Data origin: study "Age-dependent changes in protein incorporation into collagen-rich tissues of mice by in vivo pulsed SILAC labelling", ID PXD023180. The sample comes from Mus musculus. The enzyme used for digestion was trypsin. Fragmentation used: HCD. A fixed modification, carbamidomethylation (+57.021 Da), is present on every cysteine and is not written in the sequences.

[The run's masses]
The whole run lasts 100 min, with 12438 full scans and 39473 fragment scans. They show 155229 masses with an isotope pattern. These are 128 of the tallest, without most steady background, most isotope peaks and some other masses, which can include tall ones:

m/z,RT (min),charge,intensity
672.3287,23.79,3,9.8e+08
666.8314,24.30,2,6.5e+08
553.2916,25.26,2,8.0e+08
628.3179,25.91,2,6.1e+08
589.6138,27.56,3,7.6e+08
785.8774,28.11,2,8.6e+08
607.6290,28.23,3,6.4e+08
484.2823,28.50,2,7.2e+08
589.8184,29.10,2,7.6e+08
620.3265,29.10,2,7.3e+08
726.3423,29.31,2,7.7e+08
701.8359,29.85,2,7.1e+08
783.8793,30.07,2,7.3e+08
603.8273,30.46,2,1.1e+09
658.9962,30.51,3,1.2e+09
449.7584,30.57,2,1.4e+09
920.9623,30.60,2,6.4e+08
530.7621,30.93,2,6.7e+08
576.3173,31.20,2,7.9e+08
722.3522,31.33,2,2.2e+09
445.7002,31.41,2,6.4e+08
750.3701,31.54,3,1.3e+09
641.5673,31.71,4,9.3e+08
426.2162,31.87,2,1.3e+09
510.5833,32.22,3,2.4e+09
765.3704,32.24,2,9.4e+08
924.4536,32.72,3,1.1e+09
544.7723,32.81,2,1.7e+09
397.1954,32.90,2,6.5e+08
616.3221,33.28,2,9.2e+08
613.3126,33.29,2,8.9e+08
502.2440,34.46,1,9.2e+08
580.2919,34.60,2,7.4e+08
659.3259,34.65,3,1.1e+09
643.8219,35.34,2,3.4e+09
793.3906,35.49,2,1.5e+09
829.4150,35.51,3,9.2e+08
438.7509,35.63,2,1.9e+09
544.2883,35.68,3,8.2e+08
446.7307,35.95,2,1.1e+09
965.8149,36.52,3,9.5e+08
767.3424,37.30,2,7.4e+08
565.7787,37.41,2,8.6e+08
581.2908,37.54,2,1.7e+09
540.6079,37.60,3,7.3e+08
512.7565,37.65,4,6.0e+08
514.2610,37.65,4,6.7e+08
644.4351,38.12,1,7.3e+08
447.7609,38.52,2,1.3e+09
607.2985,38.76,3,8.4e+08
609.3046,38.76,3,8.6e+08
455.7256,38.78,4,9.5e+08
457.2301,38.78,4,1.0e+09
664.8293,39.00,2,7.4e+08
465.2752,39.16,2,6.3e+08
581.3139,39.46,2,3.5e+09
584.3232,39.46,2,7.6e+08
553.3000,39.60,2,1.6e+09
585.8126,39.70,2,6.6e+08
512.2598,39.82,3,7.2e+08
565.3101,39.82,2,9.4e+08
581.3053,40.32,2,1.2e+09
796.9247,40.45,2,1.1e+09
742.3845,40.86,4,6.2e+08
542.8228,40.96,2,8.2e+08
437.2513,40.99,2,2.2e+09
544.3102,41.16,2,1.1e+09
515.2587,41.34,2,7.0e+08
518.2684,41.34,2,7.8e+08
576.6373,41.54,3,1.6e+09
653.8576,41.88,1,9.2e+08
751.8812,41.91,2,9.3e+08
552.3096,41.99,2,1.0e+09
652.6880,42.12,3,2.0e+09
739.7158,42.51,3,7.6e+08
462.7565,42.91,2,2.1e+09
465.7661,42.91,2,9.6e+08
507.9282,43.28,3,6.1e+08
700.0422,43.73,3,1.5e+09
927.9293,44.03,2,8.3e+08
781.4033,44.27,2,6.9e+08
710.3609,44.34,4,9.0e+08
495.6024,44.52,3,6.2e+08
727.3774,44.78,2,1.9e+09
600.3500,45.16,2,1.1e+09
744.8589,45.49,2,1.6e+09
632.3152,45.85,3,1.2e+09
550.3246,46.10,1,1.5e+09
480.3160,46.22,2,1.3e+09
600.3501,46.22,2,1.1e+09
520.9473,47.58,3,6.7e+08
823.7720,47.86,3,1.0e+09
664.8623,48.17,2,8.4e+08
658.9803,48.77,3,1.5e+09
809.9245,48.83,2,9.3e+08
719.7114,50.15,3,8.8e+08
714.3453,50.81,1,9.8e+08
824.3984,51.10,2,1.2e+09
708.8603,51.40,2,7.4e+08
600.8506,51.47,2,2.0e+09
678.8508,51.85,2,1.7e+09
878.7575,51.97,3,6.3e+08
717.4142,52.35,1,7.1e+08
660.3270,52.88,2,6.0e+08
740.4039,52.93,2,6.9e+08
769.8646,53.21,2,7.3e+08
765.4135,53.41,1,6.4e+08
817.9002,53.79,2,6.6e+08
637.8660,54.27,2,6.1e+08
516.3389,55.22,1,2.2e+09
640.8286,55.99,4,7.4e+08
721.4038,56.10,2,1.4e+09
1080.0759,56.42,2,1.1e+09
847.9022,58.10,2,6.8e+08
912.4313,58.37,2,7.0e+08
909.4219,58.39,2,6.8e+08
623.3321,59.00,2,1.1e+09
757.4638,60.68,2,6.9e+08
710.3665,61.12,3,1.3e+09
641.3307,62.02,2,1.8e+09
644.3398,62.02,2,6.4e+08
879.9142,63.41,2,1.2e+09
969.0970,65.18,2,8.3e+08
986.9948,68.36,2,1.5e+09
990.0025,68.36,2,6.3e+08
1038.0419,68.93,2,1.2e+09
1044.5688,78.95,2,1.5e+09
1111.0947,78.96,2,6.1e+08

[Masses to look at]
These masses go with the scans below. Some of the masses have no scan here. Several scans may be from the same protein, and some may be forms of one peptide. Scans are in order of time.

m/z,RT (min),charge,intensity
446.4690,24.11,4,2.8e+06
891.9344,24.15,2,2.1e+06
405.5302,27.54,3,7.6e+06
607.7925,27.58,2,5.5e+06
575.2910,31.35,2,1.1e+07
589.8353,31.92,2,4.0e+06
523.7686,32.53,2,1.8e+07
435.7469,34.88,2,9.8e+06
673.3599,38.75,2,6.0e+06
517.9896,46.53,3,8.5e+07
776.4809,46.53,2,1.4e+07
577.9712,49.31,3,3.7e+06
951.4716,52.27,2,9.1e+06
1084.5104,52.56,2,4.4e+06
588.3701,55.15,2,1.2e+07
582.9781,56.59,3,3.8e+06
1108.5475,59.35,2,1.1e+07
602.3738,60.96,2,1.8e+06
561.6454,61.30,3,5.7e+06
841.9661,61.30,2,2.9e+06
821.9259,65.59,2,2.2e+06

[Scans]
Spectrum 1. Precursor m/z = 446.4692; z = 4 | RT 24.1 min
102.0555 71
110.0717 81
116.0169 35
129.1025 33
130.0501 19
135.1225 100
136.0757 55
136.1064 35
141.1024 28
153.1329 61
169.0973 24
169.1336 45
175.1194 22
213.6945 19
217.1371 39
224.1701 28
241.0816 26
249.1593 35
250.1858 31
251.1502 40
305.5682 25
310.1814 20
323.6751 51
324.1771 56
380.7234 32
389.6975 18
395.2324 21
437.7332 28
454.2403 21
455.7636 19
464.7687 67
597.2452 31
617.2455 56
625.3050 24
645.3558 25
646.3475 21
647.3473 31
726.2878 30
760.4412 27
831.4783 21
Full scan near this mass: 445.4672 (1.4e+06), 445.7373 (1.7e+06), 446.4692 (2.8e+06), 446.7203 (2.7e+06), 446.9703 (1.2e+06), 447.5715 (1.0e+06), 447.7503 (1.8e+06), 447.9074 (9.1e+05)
Rank 1: IHEGCEEPATHNALAK(+6)
Confidence: confident
Source protein: Clathrin heavy chain 1 (Cltc, Q68FD5)
Assigned peaks:
102.06  imm E
110.07  imm H
135.12  y1-H2O+
136.11  y1-NH3+
153.13  y1+
224.17  y2+
251.15  b2+
310.18  y9+++
380.72  y7++
455.76  y9-H2O++
464.77  y9++
597.25  b5+
726.29  b6+
760.44  y7+
831.48  y8+

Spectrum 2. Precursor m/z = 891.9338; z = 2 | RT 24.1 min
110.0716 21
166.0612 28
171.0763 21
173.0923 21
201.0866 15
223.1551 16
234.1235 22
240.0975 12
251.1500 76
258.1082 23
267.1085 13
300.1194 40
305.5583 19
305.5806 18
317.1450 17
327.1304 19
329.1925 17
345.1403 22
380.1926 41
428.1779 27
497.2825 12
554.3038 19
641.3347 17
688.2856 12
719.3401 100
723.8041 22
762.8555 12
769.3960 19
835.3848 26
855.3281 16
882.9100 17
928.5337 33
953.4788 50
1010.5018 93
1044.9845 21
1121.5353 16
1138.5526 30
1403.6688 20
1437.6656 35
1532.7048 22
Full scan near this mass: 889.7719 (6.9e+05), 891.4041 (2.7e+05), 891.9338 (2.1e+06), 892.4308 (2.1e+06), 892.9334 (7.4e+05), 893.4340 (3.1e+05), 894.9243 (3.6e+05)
Rank 1: IHEGCEEPATHNALAK(+6)
Confidence: fairly confident
Source protein: Clathrin heavy chain 1 (Cltc, Q68FD5)
Assigned peaks:
110.07  imm H
223.16  a2+
251.15  b2+
380.19  b3+
688.29  b12++
723.80  b13++
835.38  y15++
855.33  b7+
928.53  y9+
1403.67  y13+
1532.70  y14+

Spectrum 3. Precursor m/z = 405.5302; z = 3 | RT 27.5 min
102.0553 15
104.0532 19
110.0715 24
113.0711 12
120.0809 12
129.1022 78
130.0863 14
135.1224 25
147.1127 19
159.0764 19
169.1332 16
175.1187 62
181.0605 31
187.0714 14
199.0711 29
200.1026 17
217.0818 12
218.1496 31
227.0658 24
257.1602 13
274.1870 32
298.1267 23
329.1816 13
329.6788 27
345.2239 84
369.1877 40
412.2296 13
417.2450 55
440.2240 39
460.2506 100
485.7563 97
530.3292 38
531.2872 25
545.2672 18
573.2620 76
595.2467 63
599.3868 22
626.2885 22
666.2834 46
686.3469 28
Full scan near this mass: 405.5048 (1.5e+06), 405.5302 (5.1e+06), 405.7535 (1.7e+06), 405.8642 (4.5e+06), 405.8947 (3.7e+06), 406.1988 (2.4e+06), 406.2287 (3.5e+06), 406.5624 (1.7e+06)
Rank 1: EDPRDAADAVR
Confidence: confident
Source protein: Serine/arginine-rich splicing factor 3 (Srsf3, P84104)
Assigned peaks:
102.06  a1+
159.08  DA-CO internal
175.12  y1+
187.07  DA internal
217.08  a2+
227.07  b2-H2O+
257.16  y2-NH3+
274.19  y2+
298.13  b5-H2O++
345.22  y3+
369.19  DPR internal
440.22  PRDA internal
460.25  y4+
485.76  y9++
531.29  y5+
595.25  b5-H2O+
626.29  PRDAAD internal
666.28  b6-H2O+

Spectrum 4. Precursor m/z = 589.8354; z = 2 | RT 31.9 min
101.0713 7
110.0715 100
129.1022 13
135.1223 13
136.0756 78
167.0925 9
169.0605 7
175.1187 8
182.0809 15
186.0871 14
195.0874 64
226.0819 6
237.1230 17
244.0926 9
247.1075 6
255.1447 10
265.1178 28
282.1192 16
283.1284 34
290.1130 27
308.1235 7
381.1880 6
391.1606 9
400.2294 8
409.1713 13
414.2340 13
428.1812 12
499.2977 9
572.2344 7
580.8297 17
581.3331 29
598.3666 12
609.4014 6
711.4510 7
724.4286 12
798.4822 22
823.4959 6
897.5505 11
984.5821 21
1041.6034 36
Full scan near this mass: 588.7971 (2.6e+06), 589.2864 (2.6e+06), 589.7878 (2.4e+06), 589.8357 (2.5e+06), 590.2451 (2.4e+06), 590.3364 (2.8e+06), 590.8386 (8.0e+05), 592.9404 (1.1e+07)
Rank 1: HGSVSIVVGAPR
Confidence: confident
Source protein: Integrin alpha-IIb (Itga2b, Q9QUM0)
Assigned peaks:
110.07  imm H
167.09  a2+
175.12  y1+
195.09  b2+
255.14  y2-NH3+
282.12  b3+
381.19  b4+
400.23  y4+
499.30  y5+
580.83  prec-H2O++
598.37  y6+
711.45  y7+
798.48  y8+
897.55  y9+
984.58  y10+
1041.60  y11+

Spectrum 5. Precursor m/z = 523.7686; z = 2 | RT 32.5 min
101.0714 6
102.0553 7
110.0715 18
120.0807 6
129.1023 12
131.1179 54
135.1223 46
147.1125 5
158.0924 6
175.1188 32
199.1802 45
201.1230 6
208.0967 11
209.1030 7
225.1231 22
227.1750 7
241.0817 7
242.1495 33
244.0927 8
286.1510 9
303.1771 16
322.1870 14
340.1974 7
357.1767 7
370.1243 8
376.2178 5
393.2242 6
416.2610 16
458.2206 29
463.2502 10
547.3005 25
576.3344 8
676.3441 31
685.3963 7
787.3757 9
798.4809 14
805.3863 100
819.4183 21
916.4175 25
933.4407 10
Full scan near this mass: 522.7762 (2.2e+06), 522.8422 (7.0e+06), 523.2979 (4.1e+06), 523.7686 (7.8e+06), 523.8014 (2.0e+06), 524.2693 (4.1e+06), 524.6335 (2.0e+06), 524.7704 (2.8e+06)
Rank 1: LQEEMLQR
Confidence: confident
Source protein: Vimentin (Vim, P20152)
Assigned peaks:
101.07  imm Q
102.06  imm E
158.09  y1-NH3+
175.12  y1+
225.12  b2-NH3+
242.15  b2+
286.15  y2-NH3+
303.18  y2+
416.26  y3+
458.22  y7-H2O++
547.30  y4+
676.34  y5+
787.38  y6-H2O+
805.39  y6+
916.42  y7-NH3+
933.44  y7+
Further peaks fit a co-eluting peptide: LINELSTQK (2+), giving y1+ 147.11, b2+ 227.18, y3+ 376.22, y4+ 463.25, y5+ 576.33, y7+ 819.42

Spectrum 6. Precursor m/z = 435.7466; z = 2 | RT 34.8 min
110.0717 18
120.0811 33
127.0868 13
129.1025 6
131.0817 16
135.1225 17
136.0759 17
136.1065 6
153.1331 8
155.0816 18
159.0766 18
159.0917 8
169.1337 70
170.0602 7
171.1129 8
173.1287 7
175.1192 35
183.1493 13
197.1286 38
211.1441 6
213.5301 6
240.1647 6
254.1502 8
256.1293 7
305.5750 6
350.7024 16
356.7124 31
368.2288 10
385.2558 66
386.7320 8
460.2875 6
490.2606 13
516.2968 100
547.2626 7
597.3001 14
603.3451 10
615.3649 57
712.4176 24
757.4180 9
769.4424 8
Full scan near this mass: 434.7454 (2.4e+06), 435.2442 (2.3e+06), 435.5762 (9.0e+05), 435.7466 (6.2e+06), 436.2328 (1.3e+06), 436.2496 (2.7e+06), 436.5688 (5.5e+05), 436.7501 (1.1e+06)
Rank 1: TGPVMPIR
Confidence: confident
Source protein: Large ribosomal subunit protein eL13 (Rpl13, P47963)
Assigned peaks:
127.09  GP-CO internal
131.08  a2+
155.08  GP internal
159.08  b2+
169.13  PV-CO internal
175.12  y1+
183.15  PI-CO internal
197.13  PV internal
211.14  PI internal
254.15  GPV internal
256.13  b3+
356.71  y6++
368.23  y3-NH3+
385.26  y3+
516.30  y4+
615.36  y5+
712.42  y6+
769.44  y7+

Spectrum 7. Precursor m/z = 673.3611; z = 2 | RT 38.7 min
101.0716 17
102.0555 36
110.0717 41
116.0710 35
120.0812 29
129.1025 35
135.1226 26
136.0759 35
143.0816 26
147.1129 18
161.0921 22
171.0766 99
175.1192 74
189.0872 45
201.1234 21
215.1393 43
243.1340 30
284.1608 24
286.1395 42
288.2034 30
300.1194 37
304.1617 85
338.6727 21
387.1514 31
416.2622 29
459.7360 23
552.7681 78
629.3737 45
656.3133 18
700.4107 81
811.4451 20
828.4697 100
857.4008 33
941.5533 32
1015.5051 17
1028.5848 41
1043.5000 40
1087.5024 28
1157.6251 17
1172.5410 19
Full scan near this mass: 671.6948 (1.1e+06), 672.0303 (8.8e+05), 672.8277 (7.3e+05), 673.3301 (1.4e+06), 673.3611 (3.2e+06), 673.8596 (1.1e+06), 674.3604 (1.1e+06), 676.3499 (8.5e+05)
Rank 1: STESLQANVQRL
Confidence: confident
Source protein: Large ribosomal subunit protein eL13 (Rpl13, P47963)
Assigned peaks:
101.07  imm Q
102.06  imm E
161.09  a2+
171.08  b2-H2O+
189.09  b2+
201.12  SL internal
288.20  y2+
300.12  b3-H2O+
387.15  b4-H2O+
416.26  y3+
629.37  y5+
700.41  y6+
811.45  y7-NH3+
828.47  y7+
941.55  y8+
1028.58  y9+
1157.63  y10+

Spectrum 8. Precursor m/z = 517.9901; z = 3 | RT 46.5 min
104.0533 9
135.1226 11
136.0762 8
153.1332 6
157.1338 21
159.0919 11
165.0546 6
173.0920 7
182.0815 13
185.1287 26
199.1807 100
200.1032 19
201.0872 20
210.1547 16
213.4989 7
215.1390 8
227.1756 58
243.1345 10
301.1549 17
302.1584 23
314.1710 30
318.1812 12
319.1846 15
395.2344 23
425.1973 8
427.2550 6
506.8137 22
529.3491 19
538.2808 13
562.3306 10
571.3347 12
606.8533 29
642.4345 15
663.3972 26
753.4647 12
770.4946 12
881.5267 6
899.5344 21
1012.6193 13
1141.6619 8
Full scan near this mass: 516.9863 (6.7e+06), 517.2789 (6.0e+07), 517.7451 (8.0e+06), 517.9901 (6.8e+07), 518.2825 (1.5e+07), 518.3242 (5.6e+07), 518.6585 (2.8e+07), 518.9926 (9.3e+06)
Rank 1: ILLAELEQLK(+6)GQGK(+6)
Confidence: confident
Source protein: Vimentin (Vim, P20152)
Assigned peaks:
135.12  y1-H2O+
153.13  y1+
157.13  LA-CO internal
173.09  AE-CO internal
185.13  LA internal
199.18  a2+
201.09  AE internal
210.15  y2+
215.14  EL-CO internal
227.18  b2+
243.13  EL internal
314.17  LAE internal
395.23  y4+
427.26  LLAE internal
506.81  y9++
529.35  y5+
562.33  y10-H2O++
571.33  y10++
606.85  y11++
642.43  y6+
663.40  y12++
753.46  y7-NH3+
770.49  y7+
881.53  y8-H2O+
899.53  y8+
1012.62  y9+
1141.66  y10+

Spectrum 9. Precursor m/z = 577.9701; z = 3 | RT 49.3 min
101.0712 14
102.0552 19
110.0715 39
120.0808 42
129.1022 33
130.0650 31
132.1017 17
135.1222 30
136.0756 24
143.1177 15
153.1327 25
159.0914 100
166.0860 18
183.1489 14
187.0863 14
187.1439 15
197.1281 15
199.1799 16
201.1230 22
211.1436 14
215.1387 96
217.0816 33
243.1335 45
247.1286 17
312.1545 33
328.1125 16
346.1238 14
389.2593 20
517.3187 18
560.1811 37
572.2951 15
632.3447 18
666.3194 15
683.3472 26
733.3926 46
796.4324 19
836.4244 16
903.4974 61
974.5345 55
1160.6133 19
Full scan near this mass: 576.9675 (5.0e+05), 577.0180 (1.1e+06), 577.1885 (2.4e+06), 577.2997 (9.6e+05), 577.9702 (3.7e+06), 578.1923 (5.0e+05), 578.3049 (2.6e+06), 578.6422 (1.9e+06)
Rank 1: LEDTLWAGLTDQHVK(+6)
Confidence: confident
Source protein: 3-ketoacyl-CoA thiolase, mitochondrial (Acaa2, Q8BWT1)
Assigned peaks:
101.07  imm Q
102.06  imm E
110.07  imm H
135.12  y1-H2O+
153.13  y1+
159.09  imm W
215.14  a2+
217.08  DT internal
243.13  b2+
328.11  EDT-H2O internal
346.12  EDT internal
389.26  y3+
517.32  y4+
572.30  b5+
632.34  y5+
733.39  y6+
903.50  y8+
974.53  y9+
1160.61  y10+

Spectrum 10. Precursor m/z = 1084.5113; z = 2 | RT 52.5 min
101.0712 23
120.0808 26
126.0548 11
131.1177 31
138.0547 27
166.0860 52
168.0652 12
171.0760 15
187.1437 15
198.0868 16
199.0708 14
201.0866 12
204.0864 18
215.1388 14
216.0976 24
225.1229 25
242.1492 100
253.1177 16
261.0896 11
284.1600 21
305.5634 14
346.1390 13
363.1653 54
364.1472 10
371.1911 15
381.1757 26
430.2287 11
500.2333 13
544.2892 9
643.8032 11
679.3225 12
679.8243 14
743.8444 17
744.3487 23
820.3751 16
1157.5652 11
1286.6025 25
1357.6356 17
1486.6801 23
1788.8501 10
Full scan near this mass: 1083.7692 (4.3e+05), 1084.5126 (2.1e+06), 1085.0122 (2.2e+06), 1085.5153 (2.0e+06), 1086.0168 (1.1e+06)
Rank 1: LQEEMLQREEAESTLQSF
Confidence: confident
Source protein: Vimentin (Vim, P20152)
Assigned peaks:
101.07  imm Q
120.08  imm F
166.09  y1+
187.14  TL-CO internal
198.09  QS-H2O internal
201.09  EA internal
215.14  TL internal
216.10  QS internal
225.12  b2-NH3+
242.15  b2+
253.12  y2+
261.09  EM internal
363.17  y3-H2O+
364.15  y3-NH3+
371.19  b3+
381.18  y3+
430.23  STLQ internal
500.23  b4+
643.80  b10++
679.32  b11++
679.82  b11++ isotope
743.84  b12++
744.35  b12++ isotope
1157.57  b9+
1286.60  b10+
1357.64  b11+
1486.68  b12+

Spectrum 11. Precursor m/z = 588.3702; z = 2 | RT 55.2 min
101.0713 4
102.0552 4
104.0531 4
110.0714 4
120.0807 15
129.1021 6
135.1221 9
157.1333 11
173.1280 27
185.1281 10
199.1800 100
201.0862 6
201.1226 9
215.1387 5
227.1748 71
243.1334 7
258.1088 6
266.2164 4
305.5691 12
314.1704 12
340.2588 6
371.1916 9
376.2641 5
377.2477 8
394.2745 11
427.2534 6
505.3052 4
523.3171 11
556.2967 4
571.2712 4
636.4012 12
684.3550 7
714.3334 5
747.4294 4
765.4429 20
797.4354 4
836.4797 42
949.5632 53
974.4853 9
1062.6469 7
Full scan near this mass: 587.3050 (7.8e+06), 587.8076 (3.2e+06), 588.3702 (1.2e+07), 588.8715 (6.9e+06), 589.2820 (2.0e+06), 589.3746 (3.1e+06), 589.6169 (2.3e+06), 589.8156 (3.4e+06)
Relative to scan 8, this peptide measures about 376.22 Da lighter. The peaks in common include that scan's b2+. Moved by the same mass: scan 8's y6+ to 266.22 (y2+ here), y7+ to 394.27 (y3+ here), y8+ to 523.32 (y4+ here), y9+ to 636.40 (y5+ here), y10+ to 765.44 (y6+ here).
Rank 1: ILLAELEQLK(+6)
Confidence: confident
Source protein: Vimentin (Vim, P20152)
Assigned peaks:
101.07  imm Q
102.06  imm E
135.12  y1-H2O+
157.13  LA-CO internal
185.13  LA internal
199.18  a2+
201.09  AE internal
215.14  EL-CO internal
227.17  b2+
243.13  EL internal
258.11  EQ internal
266.22  y2+
314.17  LAE internal
340.26  b3+
371.19  LEQ internal
376.26  y3-H2O+
377.25  y3-NH3+
394.27  y3+
427.25  LLAE internal
505.31  y4-H2O+
523.32  y4+
636.40  y5+
747.43  y6-H2O+
765.44  y6+
836.48  y7+
949.56  y8+
1062.65  y9+

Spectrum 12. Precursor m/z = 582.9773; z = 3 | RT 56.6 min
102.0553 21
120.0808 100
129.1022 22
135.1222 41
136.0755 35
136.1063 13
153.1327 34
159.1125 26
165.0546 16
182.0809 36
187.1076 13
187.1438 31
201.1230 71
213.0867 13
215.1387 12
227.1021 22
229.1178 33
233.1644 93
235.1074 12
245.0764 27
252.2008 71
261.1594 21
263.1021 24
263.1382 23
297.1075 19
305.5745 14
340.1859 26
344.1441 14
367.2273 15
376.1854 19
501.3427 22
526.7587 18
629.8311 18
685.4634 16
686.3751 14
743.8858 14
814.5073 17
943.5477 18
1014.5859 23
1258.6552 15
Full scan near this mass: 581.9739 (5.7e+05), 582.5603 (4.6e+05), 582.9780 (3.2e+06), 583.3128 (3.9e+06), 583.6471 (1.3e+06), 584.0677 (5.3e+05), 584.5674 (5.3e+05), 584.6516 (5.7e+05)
Rank 1: IFDIDEAEEAIK(+6)DVK(+6)
Confidence: confident
Source protein: Eukaryotic translation initiation factor 2 subunit 2 (Eif2s2, Q99L45)
Assigned peaks:
102.06  imm E
120.08  imm F
135.12  y1-H2O+
136.11  y1-NH3+
153.13  y1+
201.12  DI-CO internal
229.12  DI internal
233.16  a2+
235.11  FD-CO internal
245.08  DE internal
252.20  y2+
261.16  b2+
263.10  FD internal
344.14  DID internal
367.23  y3+
376.19  b3+
501.34  y4+
629.83  y11++
685.46  y6+
686.38  y12++
743.89  y13++
814.51  y7+
943.55  y8+
1014.59  y9+
1258.66  y11+

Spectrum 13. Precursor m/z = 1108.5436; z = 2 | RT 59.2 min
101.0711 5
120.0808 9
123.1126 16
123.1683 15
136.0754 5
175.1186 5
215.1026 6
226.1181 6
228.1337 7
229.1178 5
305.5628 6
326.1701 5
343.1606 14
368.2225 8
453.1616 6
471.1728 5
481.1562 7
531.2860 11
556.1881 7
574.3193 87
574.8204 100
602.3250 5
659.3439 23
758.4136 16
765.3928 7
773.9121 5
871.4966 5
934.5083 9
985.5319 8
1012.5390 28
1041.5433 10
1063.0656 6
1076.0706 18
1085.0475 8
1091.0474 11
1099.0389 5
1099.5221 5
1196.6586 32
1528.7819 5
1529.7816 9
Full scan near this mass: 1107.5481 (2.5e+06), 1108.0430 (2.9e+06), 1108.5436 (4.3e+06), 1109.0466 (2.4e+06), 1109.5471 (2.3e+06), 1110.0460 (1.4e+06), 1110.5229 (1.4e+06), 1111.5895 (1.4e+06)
Rank 1: GAVDIDDNGYPDLIVGAYGASK(+6)
Confidence: fairly confident
Source protein: Integrin alpha-IIb (Itga2b, Q9QUM0)
Assigned peaks:
101.07  a2+
136.08  imm Y
228.13  b3+
326.17  PDL internal
343.16  b4+
368.22  y4+
531.29  y5+
602.33  y6+
659.34  y7+
758.41  y8+
871.50  y9+
1196.66  y12+

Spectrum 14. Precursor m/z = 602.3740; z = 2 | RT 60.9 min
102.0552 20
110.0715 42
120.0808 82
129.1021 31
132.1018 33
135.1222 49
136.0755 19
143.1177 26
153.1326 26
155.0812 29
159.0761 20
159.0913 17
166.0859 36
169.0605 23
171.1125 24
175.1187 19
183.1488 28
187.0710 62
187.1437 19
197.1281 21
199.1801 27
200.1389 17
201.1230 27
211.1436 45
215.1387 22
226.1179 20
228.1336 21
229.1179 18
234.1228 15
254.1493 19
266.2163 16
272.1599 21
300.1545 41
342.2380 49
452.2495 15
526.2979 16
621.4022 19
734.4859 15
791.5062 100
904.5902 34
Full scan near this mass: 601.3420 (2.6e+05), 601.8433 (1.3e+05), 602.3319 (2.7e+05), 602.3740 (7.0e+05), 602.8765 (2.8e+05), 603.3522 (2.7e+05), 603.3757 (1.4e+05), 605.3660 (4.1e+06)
Rank 1: EGLLGLQNLLK(+6)
Confidence: confident
Source protein: CLIP-associating protein 1 (Clasp1, Q80TV8) (or a close relative)
Assigned peaks:
102.06  a1+
135.12  y1-H2O+
153.13  y1+
159.08  a2+
169.06  b2-H2O+
187.07  b2+
266.22  y2+
272.16  a3+
300.15  b3+
452.25  b5-H2O+
621.40  y5+
734.49  y6+
791.51  y7+
904.59  y8+

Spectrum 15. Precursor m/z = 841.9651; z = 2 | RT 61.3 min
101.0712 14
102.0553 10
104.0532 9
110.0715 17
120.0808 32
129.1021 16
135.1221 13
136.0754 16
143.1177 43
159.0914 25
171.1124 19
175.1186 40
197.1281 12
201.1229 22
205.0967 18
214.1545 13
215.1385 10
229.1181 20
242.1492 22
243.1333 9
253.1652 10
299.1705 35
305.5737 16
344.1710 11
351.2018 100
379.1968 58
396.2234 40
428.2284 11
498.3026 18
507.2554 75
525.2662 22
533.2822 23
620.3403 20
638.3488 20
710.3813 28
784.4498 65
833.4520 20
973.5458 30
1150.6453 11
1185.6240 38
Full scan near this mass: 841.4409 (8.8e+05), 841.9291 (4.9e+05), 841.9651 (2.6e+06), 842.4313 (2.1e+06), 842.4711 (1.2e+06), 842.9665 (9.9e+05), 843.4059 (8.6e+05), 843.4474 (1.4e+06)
Rank 1: DLLRPDVVLETAWR
Confidence: fairly confident
Source protein: Clathrin heavy chain 1 (Cltc, Q68FD5)
Assigned peaks:
102.06  imm E
159.09  imm W
175.12  y1+
201.12  a2+
229.12  b2+
344.17  y2-NH3+
396.22  b7-H2O++
498.30  b4+
533.28  y4+
710.38  b6+
784.45  y13++
833.45  prec-NH3++
973.55  y8+
1150.65  b10+
1185.62  y10+

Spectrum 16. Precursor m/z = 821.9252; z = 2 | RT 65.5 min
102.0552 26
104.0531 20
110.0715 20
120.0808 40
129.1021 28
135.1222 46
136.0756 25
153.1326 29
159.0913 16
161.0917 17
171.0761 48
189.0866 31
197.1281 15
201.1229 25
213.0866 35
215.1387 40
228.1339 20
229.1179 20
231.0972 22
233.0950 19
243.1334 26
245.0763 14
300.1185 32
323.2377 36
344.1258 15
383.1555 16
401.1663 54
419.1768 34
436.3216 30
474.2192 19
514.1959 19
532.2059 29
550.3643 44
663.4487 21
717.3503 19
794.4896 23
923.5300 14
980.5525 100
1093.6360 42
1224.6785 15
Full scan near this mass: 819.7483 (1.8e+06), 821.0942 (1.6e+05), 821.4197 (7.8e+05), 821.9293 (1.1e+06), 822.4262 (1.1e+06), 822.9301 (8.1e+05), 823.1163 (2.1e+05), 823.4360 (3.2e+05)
Rank 1: STETMIGEMINLGLK(+6)
Confidence: confident
Source protein: Synemin (Synm, Q70IV5)
Assigned peaks:
102.06  imm E
104.05  imm M
135.12  y1-H2O+
153.13  y1+
161.09  a2+
171.08  b2-H2O+
189.09  b2+
213.09  TE-H2O internal
228.13  IN internal
231.10  TE internal
233.10  TM internal
300.12  b3-H2O+
323.24  y3+
401.17  b4-H2O+
419.18  b4+
436.32  y4+
532.21  b5-H2O+
550.36  y5+
663.45  y6+
794.49  y7+
923.53  y8+
980.55  y9+
1093.64  y10+
1224.68  y11+

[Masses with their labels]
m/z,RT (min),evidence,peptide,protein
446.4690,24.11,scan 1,IHEGCEEPATHNALAK(+6),Cltc
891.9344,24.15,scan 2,IHEGCEEPATHNALAK(+6),Cltc
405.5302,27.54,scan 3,EDPRDAADAVR,Srsf3
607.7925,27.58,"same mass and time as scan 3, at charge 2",EDPRDAADAVR,Srsf3
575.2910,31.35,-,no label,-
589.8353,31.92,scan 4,HGSVSIVVGAPR,Itga2b
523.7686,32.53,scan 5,LQEEMLQR,Vim
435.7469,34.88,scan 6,TGPVMPIR,Rpl13
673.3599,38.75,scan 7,STESLQANVQRL,Rpl13
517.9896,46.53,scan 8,ILLAELEQLK(+6)GQGK(+6),Vim
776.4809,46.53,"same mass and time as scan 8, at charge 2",ILLAELEQLK(+6)GQGK(+6),Vim
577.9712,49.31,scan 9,LEDTLWAGLTDQHVK(+6),Acaa2
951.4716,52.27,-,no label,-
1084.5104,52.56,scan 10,LQEEMLQREEAESTLQSF,Vim
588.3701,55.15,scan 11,ILLAELEQLK(+6),Vim
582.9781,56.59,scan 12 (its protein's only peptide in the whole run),IFDIDEAEEAIK(+6)DVK(+6),Eif2s2 (rests on one peptide)
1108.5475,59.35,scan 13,GAVDIDDNGYPDLIVGAYGASK(+6),Itga2b
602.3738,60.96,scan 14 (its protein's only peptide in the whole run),EGLLGLQNLLK(+6),Clasp1 (or a close relative) (rests on one peptide)
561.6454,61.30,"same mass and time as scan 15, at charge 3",DLLRPDVVLETAWR,Cltc
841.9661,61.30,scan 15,DLLRPDVVLETAWR,Cltc
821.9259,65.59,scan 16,STETMIGEMINLGLK(+6),Synm

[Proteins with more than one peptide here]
- Scans 1, 2 and 15: 2 peptides of Clathrin heavy chain 1 (Cltc, Q68FD5). These scans cover residues 866-881 and 1575-1588 of its 1675 residues.
- Scans 4 and 13: 2 peptides of Integrin alpha-IIb (Itga2b, Q9QUM0). These scans cover residues 61-72 and 453-474 of its 1033 residues.
- Scans 5, 8, 10 and 11: 4 peptides of Vimentin (Vim, P20152). These scans cover residues 130-143 and 189-206 of its 466 residues.
- Scans 6 and 7: 2 peptides of Large ribosomal subunit protein eL13 (Rpl13, P47963). These scans cover residues 106-117 and 151-158 of its 211 residues.